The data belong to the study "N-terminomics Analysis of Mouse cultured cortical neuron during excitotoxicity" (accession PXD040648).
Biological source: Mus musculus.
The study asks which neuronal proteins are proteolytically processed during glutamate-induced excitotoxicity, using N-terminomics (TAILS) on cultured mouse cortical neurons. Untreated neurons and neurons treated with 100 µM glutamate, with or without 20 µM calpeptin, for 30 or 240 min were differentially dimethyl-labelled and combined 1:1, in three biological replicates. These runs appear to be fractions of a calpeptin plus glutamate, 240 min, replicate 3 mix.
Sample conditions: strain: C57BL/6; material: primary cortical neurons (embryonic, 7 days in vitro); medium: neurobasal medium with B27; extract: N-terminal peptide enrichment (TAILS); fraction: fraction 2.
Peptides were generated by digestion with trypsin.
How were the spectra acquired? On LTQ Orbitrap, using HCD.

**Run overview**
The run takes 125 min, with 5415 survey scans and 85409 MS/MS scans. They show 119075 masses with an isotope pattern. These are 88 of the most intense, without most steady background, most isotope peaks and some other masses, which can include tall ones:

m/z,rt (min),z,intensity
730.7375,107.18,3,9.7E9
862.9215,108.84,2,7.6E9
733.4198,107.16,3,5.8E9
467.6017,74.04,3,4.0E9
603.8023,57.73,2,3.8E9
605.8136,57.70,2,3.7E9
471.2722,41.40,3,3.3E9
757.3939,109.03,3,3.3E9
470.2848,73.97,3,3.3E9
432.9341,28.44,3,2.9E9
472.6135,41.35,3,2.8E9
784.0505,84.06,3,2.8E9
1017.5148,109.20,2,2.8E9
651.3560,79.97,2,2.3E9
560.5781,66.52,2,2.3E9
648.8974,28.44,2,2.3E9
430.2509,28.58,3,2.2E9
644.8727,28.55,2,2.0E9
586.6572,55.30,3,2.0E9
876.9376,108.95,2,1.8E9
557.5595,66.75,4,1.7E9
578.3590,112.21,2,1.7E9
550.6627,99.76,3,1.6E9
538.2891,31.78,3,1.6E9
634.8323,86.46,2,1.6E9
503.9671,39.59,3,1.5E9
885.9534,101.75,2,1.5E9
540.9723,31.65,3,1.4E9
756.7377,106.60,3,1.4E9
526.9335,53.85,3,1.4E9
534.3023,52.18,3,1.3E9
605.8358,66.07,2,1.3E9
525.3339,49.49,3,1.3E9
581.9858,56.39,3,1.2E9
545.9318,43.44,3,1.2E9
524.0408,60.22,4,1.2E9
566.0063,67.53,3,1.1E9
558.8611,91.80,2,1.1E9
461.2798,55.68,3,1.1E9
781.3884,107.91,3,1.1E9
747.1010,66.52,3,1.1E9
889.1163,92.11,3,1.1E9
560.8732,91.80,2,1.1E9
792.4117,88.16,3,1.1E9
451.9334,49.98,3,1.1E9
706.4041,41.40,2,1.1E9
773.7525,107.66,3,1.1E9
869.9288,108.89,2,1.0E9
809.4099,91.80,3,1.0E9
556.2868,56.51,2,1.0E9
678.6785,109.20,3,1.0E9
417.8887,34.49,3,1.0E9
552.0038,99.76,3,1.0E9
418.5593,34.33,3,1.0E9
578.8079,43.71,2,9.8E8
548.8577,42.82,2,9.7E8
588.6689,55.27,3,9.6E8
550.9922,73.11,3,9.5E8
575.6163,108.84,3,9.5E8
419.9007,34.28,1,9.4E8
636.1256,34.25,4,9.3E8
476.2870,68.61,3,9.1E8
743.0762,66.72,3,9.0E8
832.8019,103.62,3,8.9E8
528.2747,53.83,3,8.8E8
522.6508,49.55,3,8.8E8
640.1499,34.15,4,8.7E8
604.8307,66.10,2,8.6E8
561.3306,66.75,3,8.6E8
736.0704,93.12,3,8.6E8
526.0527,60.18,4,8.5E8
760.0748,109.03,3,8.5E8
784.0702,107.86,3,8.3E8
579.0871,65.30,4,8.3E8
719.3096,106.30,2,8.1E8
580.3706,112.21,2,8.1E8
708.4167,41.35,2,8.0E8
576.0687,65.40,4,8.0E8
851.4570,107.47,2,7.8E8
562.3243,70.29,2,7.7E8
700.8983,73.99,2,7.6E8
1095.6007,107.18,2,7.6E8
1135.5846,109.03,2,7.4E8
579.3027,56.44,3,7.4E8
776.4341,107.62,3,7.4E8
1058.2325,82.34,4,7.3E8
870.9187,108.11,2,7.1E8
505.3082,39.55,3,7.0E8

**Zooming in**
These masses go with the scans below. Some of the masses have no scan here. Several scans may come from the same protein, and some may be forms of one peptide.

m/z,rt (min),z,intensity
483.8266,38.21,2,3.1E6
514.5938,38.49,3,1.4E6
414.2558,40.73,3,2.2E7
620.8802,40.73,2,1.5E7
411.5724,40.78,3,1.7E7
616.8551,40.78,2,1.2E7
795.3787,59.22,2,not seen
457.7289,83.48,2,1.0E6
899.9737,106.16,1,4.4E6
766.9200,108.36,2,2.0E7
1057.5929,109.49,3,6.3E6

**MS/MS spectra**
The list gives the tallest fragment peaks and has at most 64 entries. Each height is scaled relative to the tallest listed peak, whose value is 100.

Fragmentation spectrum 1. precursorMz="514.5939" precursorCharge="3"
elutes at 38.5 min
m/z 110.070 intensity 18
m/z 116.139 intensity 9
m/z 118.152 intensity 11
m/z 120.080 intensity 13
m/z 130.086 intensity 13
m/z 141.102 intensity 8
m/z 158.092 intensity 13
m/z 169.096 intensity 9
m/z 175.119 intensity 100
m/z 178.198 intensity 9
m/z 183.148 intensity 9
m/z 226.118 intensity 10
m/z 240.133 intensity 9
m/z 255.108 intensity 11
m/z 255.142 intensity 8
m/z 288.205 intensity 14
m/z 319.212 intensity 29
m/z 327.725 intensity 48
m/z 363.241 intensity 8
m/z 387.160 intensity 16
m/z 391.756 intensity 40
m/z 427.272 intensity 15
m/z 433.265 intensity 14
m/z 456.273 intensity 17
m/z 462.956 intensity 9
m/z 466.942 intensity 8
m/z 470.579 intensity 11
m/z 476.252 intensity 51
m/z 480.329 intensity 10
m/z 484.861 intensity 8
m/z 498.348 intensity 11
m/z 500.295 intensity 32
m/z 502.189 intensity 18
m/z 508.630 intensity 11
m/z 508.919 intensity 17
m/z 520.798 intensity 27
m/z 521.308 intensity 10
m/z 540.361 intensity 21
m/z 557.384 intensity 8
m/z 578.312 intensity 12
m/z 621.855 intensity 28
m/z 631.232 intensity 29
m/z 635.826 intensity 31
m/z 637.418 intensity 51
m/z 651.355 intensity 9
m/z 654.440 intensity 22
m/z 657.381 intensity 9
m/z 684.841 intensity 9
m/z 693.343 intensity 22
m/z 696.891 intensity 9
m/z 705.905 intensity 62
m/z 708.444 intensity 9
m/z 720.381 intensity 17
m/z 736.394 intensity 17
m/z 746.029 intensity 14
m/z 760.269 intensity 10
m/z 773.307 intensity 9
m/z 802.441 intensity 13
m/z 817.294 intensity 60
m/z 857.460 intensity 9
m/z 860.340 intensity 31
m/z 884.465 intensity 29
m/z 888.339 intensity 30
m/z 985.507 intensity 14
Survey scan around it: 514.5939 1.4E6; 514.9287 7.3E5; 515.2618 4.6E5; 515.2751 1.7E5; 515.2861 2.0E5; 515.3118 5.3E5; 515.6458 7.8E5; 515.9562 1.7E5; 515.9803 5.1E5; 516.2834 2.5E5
Ranking: {"DRDDEEGAPLLRR": "99%"}
Protein: H(+)/Cl(-) exchange transporter 7 (Clcn7, O70496)
Matched peaks: 175.119 -> y1 | 557.384 -> y4 | 654.440 -> y5 | 327.725 -> y5++ | 363.241 -> y6++ | 391.756 -> y7++ | 456.273 -> y8++ | 520.798 -> y9++ | 578.312 -> y10++ | 635.826 -> y11++ | 476.252 -> y12+++ | 387.160 -> b3 | 502.189 -> b4 | 631.232 -> b5 | 760.269 -> b6 | 817.294 -> b7 | 888.339 -> b8 | 158.092 -> y1-NH3 | 427.272 -> y3-NH3 | 540.361 -> y4-NH3 | 637.418 -> y5-NH3 | 319.212 -> y5-NH3++ | 708.444 -> y6-NH3 | 255.108 -> b2-NH3 | 860.340 -> a8 | 508.919 -> precursor-NH3+++ | 141.102 -> int(AP-CO) | 169.096 -> int(AP) | 226.118 -> int(GAP) | 480.329 -> int(PLLR)

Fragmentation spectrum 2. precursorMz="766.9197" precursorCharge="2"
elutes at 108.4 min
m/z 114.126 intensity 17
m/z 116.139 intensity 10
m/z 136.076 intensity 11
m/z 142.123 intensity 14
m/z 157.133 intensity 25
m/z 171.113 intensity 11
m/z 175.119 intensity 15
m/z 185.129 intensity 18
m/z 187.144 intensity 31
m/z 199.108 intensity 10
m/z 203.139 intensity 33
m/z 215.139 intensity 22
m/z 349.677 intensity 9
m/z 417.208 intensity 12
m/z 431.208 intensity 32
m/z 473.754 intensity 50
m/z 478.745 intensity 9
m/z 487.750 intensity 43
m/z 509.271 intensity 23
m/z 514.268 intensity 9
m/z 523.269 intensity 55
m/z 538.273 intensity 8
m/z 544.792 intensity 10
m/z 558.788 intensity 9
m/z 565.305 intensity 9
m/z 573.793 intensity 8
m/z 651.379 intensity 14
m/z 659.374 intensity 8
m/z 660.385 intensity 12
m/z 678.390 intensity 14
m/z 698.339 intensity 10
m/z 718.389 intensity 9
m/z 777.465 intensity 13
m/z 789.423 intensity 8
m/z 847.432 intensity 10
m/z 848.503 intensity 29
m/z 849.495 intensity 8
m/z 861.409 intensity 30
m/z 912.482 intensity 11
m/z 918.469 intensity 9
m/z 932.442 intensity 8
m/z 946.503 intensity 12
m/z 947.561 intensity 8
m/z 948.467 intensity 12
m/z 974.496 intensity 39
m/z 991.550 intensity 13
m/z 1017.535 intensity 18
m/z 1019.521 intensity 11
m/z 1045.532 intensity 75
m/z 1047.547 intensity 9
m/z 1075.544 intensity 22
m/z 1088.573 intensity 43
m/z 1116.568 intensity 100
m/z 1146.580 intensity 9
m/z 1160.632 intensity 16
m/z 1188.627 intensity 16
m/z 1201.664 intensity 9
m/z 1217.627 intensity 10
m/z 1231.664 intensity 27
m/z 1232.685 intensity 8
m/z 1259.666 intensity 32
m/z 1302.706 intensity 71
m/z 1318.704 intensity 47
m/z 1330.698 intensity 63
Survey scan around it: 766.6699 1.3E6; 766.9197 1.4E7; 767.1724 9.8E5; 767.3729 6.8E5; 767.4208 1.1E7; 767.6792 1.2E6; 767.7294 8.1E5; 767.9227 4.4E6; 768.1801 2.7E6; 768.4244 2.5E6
Ranking: {"LTPTEVRDYLAAIA": "99%"}
Protein: Proteasome subunit alpha type-2 (Psma2, P49722)
Matched peaks: 203.139 -> y2 | 991.550 -> y9 | 1318.704 -> y12 | 215.139 -> b2 | 912.482 -> b8 | 1075.544 -> b9 | 538.273 -> b9++ | 1188.627 -> b10 | 1259.666 -> b11 | 1330.698 -> b12 | 185.129 -> y2-H2O | 187.144 -> a2 | 1047.547 -> a9 | 1160.632 -> a10 | 1231.664 -> a11 | 1302.706 -> a12 | 136.076 -> immonium Y

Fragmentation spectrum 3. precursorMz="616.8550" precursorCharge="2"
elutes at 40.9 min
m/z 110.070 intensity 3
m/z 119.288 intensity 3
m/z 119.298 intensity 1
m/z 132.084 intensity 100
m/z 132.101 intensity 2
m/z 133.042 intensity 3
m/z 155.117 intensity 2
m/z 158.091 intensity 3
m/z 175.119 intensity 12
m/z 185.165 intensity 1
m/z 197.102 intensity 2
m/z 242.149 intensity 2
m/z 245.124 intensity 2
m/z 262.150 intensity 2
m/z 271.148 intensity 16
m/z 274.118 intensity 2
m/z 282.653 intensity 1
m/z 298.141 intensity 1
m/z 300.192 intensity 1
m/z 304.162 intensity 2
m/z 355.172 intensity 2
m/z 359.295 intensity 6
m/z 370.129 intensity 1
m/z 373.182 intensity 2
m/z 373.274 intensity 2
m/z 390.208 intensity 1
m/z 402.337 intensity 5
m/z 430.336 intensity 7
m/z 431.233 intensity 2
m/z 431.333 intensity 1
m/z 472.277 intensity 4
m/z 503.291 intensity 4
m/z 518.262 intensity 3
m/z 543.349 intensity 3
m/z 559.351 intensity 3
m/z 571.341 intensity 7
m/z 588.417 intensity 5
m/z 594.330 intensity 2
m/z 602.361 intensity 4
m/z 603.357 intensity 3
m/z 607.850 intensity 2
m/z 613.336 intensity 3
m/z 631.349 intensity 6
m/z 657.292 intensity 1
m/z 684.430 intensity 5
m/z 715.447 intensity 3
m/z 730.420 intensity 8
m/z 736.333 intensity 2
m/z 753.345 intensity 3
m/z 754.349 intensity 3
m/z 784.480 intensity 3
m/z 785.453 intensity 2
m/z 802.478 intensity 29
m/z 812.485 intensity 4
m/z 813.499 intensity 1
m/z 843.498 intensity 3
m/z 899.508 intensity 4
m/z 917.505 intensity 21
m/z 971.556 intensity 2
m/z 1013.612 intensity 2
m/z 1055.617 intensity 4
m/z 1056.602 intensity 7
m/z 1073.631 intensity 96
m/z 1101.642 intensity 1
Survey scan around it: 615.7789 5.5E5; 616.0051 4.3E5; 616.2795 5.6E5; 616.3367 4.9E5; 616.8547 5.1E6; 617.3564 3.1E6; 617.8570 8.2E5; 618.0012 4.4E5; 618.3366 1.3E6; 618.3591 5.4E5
Ranking: {"[Dimethyl]-MK[Dimethyl]DSLVLQSR": "90%"}
Protein: Probable cytosolic iron-sulfur protein assembly protein CIAO1 (Ciao1, Q99KN2)
Matched peaks: 175.119 -> y1 | 262.150 -> y2 | 390.208 -> y3 | 503.291 -> y4 | 602.361 -> y5 | 715.447 -> y6 | 802.478 -> y7 | 917.505 -> y8 | 1073.631 -> y9 | 431.233 -> b3 | 518.262 -> b4 | 631.349 -> b5 | 730.420 -> b6 | 843.498 -> b7 | 971.556 -> b8 | 158.091 -> y1-NH3 | 245.124 -> y2-NH3 | 373.182 -> y3-NH3 | 785.453 -> y7-NH3 | 1055.617 -> y9-H2O | 1056.602 -> y9-NH3 | 613.336 -> b5-H2O | 132.084 -> a1 | 603.357 -> a5 | 607.850 -> precursor-H2O++ | 242.149 -> int(LQ) | 300.192 -> int(SLV) | 472.277 -> int(K[Dimethyl]DSL)

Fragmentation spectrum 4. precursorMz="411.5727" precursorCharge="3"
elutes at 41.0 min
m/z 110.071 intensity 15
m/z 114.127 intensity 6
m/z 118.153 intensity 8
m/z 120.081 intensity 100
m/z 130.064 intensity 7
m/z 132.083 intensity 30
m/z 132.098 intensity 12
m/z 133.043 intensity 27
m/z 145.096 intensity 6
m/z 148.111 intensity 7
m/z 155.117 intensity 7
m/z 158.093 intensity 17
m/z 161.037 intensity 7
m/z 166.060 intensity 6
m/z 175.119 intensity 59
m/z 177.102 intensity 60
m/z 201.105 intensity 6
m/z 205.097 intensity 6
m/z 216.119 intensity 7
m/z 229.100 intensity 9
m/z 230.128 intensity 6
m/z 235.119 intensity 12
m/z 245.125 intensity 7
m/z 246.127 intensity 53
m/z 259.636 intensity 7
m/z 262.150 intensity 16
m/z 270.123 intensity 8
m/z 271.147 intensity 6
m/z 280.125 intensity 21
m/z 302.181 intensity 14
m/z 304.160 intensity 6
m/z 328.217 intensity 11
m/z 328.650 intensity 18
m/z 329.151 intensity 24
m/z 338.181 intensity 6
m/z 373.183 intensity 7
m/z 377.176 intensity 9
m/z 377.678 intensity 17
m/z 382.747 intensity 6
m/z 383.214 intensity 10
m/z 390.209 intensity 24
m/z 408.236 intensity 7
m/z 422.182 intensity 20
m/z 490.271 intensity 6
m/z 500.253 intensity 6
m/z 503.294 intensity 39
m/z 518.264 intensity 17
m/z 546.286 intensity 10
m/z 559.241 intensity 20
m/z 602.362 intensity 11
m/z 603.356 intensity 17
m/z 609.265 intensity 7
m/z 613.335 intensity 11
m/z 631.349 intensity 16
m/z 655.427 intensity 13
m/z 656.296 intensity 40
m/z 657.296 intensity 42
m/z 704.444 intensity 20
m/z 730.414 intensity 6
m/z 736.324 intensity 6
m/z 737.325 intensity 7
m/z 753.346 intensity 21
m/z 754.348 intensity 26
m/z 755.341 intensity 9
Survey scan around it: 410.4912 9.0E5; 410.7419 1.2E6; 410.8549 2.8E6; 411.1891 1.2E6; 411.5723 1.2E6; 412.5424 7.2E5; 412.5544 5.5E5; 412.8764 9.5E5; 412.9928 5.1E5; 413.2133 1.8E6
Same neutral mass as scan 3, in a different charge state and at about the same time. Recurring here: scan 3's b4, b5, b6, y1, y2, y3, y4 and y5.
Ranking: {"[Dimethyl]-MK[Dimethyl]DSLVLQSR": "90%"}
Protein: Probable cytosolic iron-sulfur protein assembly protein CIAO1 (Ciao1, Q99KN2)
Matched peaks: 175.119 -> y1 | 262.150 -> y2 | 390.209 -> y3 | 503.294 -> y4 | 602.362 -> y5 | 216.119 -> b3++ | 518.264 -> b4 | 259.636 -> b4++ | 631.349 -> b5 | 730.414 -> b6 | 158.093 -> y1-NH3 | 245.125 -> y2-NH3 | 373.183 -> y3-NH3 | 500.253 -> b4-H2O | 613.335 -> b5-H2O | 132.083 -> a1 | 490.271 -> a4 | 603.356 -> a5

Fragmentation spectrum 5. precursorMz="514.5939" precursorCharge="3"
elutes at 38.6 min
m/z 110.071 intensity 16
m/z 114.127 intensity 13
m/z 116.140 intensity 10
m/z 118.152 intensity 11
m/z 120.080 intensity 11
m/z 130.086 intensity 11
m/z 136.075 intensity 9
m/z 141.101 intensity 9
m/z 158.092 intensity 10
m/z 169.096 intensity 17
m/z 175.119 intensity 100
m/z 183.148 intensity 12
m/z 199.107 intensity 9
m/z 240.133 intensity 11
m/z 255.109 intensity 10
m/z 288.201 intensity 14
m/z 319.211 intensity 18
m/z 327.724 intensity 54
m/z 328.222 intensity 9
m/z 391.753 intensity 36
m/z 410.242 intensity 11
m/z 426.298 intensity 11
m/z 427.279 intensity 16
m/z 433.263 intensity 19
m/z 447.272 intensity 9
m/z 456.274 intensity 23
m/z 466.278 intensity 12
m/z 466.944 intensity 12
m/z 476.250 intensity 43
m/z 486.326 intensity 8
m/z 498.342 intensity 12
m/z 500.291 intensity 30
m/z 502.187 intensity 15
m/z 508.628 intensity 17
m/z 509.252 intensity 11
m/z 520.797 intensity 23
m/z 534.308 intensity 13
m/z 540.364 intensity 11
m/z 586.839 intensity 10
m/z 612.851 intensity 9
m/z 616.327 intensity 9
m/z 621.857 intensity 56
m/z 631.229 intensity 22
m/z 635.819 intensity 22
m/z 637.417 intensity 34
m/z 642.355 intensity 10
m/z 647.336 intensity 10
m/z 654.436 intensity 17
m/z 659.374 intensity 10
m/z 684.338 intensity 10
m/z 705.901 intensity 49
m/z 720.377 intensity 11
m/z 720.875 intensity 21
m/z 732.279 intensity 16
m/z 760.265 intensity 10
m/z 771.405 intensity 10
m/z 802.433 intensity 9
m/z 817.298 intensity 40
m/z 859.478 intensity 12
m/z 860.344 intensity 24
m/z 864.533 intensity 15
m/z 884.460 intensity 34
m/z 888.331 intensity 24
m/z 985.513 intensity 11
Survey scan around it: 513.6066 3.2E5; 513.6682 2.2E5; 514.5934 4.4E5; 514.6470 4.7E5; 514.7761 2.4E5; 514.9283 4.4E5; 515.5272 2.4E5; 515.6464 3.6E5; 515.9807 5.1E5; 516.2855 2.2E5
Same precursor as scan 1 and at about the same time. The peaks in common include that scan's y1, y5, y5++, y7++, y8++, y9++, y11++ and y12+++.
Ranking: {"DRDDEEGAPLLRR": "99%"}
Protein: H(+)/Cl(-) exchange transporter 7 (Clcn7, O70496)
Matched peaks: 175.119 -> y1 | 654.436 -> y5 | 327.724 -> y5++ | 391.753 -> y7++ | 456.274 -> y8++ | 520.797 -> y9++ | 635.819 -> y11++ | 476.250 -> y12+++ | 502.187 -> b4 | 631.229 -> b5 | 760.265 -> b6 | 817.298 -> b7 | 888.331 -> b8 | 684.338 -> b12++ | 158.092 -> y1-NH3 | 427.279 -> y3-NH3 | 540.364 -> y4-NH3 | 637.417 -> y5-NH3 | 319.211 -> y5-NH3++ | 447.272 -> y8-H2O++ | 255.109 -> b2-NH3 | 732.279 -> a6 | 141.101 -> int(AP-CO) | 169.096 -> int(AP)

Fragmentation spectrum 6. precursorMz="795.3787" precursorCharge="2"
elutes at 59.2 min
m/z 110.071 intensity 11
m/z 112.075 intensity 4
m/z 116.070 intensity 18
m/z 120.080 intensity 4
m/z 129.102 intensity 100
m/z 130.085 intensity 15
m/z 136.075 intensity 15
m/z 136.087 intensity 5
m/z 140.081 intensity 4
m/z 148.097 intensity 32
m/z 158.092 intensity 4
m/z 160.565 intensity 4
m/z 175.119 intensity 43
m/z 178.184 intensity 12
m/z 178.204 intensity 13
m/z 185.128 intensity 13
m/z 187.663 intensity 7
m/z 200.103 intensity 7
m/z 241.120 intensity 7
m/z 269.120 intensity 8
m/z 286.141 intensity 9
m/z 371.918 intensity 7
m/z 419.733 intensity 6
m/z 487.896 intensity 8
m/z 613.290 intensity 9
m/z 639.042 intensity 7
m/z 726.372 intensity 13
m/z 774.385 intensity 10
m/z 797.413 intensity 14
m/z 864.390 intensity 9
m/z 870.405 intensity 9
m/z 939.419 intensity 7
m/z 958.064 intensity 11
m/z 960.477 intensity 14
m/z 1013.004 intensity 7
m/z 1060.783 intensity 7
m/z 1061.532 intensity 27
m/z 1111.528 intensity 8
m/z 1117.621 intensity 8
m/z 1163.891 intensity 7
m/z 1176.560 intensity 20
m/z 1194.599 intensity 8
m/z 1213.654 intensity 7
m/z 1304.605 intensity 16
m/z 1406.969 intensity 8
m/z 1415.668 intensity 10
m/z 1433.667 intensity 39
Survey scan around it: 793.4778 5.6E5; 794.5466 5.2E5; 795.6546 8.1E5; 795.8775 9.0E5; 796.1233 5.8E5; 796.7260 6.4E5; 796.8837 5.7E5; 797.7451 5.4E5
Ranking: {"[Dimethyl]-QEQDTYALSSYTR": "90%"}
Protein: Acetyl-CoA acetyltransferase, mitochondrial (Acat1, Q8QZT1)
Matched peaks: 175.119 -> y1 | 613.290 -> y5 | 726.372 -> y6 | 797.413 -> y7 | 960.477 -> y8 | 1061.532 -> y9 | 1176.560 -> y10 | 1304.605 -> y11 | 1433.667 -> y12 | 286.141 -> b2 | 864.390 -> b7 | 158.092 -> y1-NH3 | 1415.668 -> y12-H2O | 129.102 -> a1 | 185.128 -> int(AL) | 136.075 -> immonium Y

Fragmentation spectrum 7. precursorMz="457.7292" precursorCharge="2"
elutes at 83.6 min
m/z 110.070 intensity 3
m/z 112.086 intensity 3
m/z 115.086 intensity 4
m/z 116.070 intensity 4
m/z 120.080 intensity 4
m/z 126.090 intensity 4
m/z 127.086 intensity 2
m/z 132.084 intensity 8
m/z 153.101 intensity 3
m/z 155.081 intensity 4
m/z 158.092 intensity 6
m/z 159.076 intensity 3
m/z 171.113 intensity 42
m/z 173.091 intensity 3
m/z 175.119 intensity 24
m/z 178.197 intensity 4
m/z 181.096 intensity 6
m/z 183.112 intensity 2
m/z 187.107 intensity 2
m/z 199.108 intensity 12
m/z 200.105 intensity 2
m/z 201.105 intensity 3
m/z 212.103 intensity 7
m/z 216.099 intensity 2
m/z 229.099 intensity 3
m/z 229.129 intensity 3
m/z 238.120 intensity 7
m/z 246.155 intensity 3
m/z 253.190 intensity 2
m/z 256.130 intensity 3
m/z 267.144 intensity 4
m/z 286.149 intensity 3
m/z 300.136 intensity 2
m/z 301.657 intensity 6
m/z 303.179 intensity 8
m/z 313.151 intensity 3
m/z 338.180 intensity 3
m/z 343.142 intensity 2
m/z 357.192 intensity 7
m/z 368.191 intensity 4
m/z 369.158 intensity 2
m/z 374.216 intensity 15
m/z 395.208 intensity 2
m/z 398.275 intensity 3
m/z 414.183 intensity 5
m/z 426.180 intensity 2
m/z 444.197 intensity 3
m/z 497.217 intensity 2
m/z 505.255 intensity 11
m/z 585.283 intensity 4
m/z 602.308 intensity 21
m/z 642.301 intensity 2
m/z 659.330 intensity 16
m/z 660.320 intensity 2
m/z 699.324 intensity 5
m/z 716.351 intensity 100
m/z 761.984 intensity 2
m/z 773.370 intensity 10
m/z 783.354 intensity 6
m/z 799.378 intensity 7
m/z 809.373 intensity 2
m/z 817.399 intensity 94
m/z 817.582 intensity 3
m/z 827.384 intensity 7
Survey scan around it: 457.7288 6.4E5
Ranking: {"PTGGPMAGAR": "99%"}
Protein: V-type proton ATPase subunit B, brain isoform (Atp6v1b2, P62814)
Matched peaks: 175.119 -> y1 | 246.155 -> y2 | 303.179 -> y3 | 374.216 -> y4 | 505.255 -> y5 | 602.308 -> y6 | 301.657 -> y6++ | 659.330 -> y7 | 716.351 -> y8 | 817.399 -> y9 | 199.108 -> b2 | 256.130 -> b3 | 313.151 -> b4 | 158.092 -> y1-NH3 | 229.129 -> y2-NH3 | 286.149 -> y3-NH3 | 357.192 -> y4-NH3 | 585.283 -> y6-NH3 | 642.301 -> y7-NH3 | 699.324 -> y8-NH3 | 181.096 -> b2-H2O | 238.120 -> b3-H2O | 171.113 -> a2 | 127.086 -> int(GP-CO) | 155.081 -> int(GP) | 159.076 -> int(TG) | 200.105 -> int(AGA) | 201.105 -> int(PM-CO) | 212.103 -> int(GGP) | 216.099 -> int(TGG) | 229.099 -> int(PM) | 300.136 -> int(PMA) | 343.142 -> int(GGPM) | 112.086 -> immonium R-NH3

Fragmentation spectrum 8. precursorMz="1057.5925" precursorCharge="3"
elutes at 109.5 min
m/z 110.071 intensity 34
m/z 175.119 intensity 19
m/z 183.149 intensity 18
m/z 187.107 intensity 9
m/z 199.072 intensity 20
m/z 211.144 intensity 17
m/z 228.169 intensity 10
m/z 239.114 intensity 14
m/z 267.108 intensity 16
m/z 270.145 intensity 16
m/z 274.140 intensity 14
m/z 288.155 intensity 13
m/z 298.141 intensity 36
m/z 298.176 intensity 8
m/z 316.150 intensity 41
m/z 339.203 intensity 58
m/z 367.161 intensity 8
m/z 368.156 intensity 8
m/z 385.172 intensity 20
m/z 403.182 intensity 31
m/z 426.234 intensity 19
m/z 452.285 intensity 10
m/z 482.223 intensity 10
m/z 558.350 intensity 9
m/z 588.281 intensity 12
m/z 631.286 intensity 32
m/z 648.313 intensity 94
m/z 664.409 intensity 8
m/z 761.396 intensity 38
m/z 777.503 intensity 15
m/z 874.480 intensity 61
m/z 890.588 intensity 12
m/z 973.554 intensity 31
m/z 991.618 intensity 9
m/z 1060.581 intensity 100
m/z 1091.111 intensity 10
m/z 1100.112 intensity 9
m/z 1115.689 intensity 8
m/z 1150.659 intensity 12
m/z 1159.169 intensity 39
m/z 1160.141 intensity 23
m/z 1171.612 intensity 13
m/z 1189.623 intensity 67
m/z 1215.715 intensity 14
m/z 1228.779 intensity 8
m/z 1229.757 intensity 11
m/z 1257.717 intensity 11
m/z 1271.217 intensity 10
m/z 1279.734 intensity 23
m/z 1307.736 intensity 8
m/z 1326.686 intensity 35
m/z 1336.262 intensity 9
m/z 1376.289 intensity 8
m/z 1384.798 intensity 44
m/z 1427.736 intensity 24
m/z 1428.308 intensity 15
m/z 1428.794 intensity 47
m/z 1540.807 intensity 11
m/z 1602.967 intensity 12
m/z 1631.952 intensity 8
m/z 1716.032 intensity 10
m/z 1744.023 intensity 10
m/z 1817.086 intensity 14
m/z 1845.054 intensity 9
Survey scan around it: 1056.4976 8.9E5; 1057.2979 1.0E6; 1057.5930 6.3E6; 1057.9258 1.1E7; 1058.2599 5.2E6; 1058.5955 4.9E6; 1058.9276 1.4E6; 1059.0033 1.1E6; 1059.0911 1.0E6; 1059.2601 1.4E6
Ranking: {"[Acetyl]-SSVSPIQIPSRLPLLLTHESVLLPGSTMR": "99%"}
Protein: Lon protease homolog 2, peroxisomal (Lonp2, Q9DBN5)
Matched peaks: 175.119 -> y1 | 648.313 -> y6 | 761.396 -> y7 | 874.480 -> y8 | 973.554 -> y9 | 1060.581 -> y10 | 1189.623 -> y11 | 1326.686 -> y12 | 1427.736 -> y13 | 1540.807 -> y14 | 1159.169 -> y21++ | 1215.715 -> y22++ | 1279.734 -> y23++ | 1336.262 -> y24++ | 1384.798 -> y25++ | 1428.308 -> y26++ | 316.150 -> b3 | 403.182 -> b4 | 1307.736 -> b12 | 1744.023 -> b16 | 239.114 -> y4-NH3++ | 631.286 -> y6-NH3 | 1171.612 -> y11-H2O | 1150.659 -> y21-NH3++ | 1271.217 -> y23-NH3++ | 1376.289 -> y25-NH3++ | 199.072 -> b2-H2O | 298.141 -> b3-H2O | 385.172 -> b4-H2O | 482.223 -> b5-H2O | 1091.111 -> b20-NH3++ | 288.155 -> a3 | 1716.032 -> a16 | 183.149 -> int(PI-CO) | 187.107 -> int(SV) | 211.144 -> int(PI) | 267.108 -> int(HE) | 274.140 -> int(SVS) | 298.176 -> int(SPI) | 339.203 -> int(PIQ) | 368.156 -> int(THE) | 426.234 -> int(SPIQ) | 452.285 -> int(PIQI) | 664.409 -> int(PSRLPL) | 110.071 -> immonium H

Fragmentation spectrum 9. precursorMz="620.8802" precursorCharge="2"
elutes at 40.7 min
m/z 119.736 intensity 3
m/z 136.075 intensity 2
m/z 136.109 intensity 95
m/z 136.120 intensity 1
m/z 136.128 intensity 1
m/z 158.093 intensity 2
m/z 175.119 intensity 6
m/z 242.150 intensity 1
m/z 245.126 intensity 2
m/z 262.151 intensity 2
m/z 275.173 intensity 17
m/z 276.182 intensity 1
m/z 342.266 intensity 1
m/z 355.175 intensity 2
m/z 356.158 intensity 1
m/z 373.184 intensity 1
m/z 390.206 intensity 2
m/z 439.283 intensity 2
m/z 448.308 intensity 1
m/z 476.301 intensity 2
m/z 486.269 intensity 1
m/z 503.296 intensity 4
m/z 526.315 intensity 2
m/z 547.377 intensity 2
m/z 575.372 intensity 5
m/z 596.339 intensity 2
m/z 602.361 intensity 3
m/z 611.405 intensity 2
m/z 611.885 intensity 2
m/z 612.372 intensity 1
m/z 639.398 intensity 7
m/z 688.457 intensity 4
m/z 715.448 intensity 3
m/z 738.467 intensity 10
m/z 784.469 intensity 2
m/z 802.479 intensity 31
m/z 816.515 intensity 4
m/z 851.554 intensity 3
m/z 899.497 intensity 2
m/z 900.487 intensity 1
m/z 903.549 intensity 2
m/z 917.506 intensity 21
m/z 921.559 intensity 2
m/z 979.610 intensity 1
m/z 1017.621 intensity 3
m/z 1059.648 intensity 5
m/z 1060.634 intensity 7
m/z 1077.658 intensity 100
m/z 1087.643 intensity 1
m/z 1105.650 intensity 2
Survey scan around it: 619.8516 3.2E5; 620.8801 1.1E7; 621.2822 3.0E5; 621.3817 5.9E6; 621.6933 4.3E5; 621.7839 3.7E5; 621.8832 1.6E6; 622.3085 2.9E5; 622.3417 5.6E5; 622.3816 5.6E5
Relative to scan 4, this peptide measures about 8.05 Da heavier. The peaks in common include scan 4's y1, y2, y3, y4 and y5. Shifted by that mass: scan 4's b4 to 526.315, b5 to 639.398, b6 to 738.467.
Ranking: {"[Dimethyl:2H(4)]-MK[Dimethyl:2H(4)]DSLVLQSR": "90%"}
Protein: Probable cytosolic iron-sulfur protein assembly protein CIAO1 (Ciao1, Q99KN2)
Matched peaks: 175.119 -> y1 | 262.151 -> y2 | 390.206 -> y3 | 503.296 -> y4 | 602.361 -> y5 | 715.448 -> y6 | 802.479 -> y7 | 917.506 -> y8 | 1077.658 -> y9 | 439.283 -> b3 | 526.315 -> b4 | 639.398 -> b5 | 738.467 -> b6 | 851.554 -> b7 | 979.610 -> b8 | 158.093 -> y1-NH3 | 245.126 -> y2-NH3 | 373.184 -> y3-NH3 | 486.269 -> y4-NH3 | 784.469 -> y7-H2O | 899.497 -> y8-H2O | 900.487 -> y8-NH3 | 1059.648 -> y9-H2O | 1060.634 -> y9-NH3 | 136.109 -> a1 | 611.405 -> a5 | 612.372 -> precursor-NH3++ | 242.150 -> int(LQ) | 476.301 -> int(K[Dimethyl:2H(4)]DSL)

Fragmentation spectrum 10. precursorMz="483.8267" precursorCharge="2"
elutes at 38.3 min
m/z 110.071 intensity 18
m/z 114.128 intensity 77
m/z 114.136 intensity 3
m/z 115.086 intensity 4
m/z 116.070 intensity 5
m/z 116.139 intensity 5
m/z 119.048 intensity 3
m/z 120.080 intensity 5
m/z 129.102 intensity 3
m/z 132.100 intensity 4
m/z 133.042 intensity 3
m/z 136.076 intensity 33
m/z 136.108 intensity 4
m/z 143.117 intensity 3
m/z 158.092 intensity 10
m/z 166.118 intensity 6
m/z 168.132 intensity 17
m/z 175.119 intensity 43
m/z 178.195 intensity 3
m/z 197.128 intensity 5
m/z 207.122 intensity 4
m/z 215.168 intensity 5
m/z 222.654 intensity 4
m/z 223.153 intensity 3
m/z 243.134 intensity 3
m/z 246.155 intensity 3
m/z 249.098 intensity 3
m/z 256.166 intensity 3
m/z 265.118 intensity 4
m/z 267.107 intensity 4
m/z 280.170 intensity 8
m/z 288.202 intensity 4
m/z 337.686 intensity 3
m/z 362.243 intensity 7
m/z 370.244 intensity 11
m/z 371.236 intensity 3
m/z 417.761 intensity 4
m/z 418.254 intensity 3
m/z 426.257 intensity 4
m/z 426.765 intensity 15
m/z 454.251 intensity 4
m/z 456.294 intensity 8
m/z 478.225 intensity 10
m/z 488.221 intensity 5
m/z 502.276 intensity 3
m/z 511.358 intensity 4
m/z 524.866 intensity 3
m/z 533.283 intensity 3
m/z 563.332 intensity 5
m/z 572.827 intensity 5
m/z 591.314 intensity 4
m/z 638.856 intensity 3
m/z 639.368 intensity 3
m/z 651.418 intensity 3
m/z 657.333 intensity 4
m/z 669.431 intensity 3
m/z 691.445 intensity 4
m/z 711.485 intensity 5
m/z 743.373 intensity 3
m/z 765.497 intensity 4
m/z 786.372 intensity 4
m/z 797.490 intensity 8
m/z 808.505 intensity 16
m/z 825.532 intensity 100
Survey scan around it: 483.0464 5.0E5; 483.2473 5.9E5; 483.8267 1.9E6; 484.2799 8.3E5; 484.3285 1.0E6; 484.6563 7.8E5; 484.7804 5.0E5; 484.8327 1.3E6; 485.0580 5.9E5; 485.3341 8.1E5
Ranking: {"[Dimethyl]-LNVK[Dimethyl]PLAR": "90%"}
Protein: Acetyl-CoA acetyltransferase, mitochondrial (Acat1, Q8QZT1)
Matched peaks: 175.119 -> y1 | 246.155 -> y2 | 456.294 -> y4 | 711.485 -> y6 | 825.532 -> y7 | 256.166 -> b2 | 511.358 -> b4 | 158.092 -> y1-NH3 | 808.505 -> y7-NH3 | 114.128 -> a1 | 370.244 -> int(NVK[Dimethyl])

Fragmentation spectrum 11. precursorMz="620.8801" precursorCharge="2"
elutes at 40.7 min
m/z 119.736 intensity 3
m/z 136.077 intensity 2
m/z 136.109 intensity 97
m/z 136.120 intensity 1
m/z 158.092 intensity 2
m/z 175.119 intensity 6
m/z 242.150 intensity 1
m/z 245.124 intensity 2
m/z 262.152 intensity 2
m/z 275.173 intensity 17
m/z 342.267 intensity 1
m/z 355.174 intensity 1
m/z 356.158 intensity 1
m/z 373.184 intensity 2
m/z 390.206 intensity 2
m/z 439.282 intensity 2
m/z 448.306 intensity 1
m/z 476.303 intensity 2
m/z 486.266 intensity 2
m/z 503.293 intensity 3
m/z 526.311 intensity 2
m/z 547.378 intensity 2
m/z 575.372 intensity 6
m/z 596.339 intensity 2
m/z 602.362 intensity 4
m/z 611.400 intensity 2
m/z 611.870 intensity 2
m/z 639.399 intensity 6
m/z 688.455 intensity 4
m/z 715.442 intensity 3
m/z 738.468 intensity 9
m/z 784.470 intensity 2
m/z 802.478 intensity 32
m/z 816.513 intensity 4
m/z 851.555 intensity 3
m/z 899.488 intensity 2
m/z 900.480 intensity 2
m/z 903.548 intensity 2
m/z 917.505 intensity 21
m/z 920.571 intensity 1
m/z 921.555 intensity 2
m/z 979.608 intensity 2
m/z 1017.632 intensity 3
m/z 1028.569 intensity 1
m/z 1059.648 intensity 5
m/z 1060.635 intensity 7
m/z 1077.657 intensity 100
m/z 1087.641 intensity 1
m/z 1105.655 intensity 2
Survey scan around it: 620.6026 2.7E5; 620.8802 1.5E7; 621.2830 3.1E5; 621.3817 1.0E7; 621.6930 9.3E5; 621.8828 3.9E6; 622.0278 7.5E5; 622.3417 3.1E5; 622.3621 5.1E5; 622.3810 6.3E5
The same precursor as scan 9 and at about the same time. Shared peaks include that scan's y2, y3, y4, y5, y6, y7, y8 and y9.
Ranking: {"[Dimethyl:2H(4)]-MK[Dimethyl:2H(4)]DSLVLQSR": "90%"}
Protein: Probable cytosolic iron-sulfur protein assembly protein CIAO1 (Ciao1, Q99KN2)
Matched peaks: 175.119 -> y1 | 262.152 -> y2 | 390.206 -> y3 | 503.293 -> y4 | 602.362 -> y5 | 715.442 -> y6 | 802.478 -> y7 | 917.505 -> y8 | 1077.657 -> y9 | 439.282 -> b3 | 526.311 -> b4 | 639.399 -> b5 | 738.468 -> b6 | 851.555 -> b7 | 979.608 -> b8 | 158.092 -> y1-NH3 | 245.124 -> y2-NH3 | 373.184 -> y3-NH3 | 486.266 -> y4-NH3 | 784.470 -> y7-H2O | 899.488 -> y8-H2O | 900.480 -> y8-NH3 | 1059.648 -> y9-H2O | 1060.635 -> y9-NH3 | 136.109 -> a1 | 611.400 -> a5 | 611.870 -> precursor-H2O++ | 242.150 -> int(LQ) | 476.303 -> int(K[Dimethyl:2H(4)]DSL)

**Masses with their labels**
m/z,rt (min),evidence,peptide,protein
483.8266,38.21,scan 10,[Dimethyl]-LNVK[Dimethyl]PLAR,Acat1
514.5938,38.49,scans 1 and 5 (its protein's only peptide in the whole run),DRDDEEGAPLLRR,Clcn7 (rests on one peptide)
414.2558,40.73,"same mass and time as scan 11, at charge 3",[Dimethyl:2H(4)]-MK[Dimethyl:2H(4)]DSLVLQSR,Ciao1
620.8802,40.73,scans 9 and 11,[Dimethyl:2H(4)]-MK[Dimethyl:2H(4)]DSLVLQSR,Ciao1
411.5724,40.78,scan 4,[Dimethyl]-MK[Dimethyl]DSLVLQSR,Ciao1
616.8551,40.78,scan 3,[Dimethyl]-MK[Dimethyl]DSLVLQSR,Ciao1
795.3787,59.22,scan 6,[Dimethyl]-QEQDTYALSSYTR,Acat1
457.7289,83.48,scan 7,PTGGPMAGAR,Atp6v1b2
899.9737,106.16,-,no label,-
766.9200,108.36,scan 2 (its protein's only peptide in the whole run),LTPTEVRDYLAAIA,Psma2 (rests on one peptide)
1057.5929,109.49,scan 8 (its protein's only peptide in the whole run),[Acetyl]-SSVSPIQIPSRLPLLLTHESVLLPGSTMR,Lonp2 (rests on one peptide)

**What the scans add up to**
- Scans 6 and 10: 2 peptides of Acetyl-CoA acetyltransferase, mitochondrial (Acat1, Q8QZT1). These scans cover residues 206-218 and 301-308 of its 424 residues.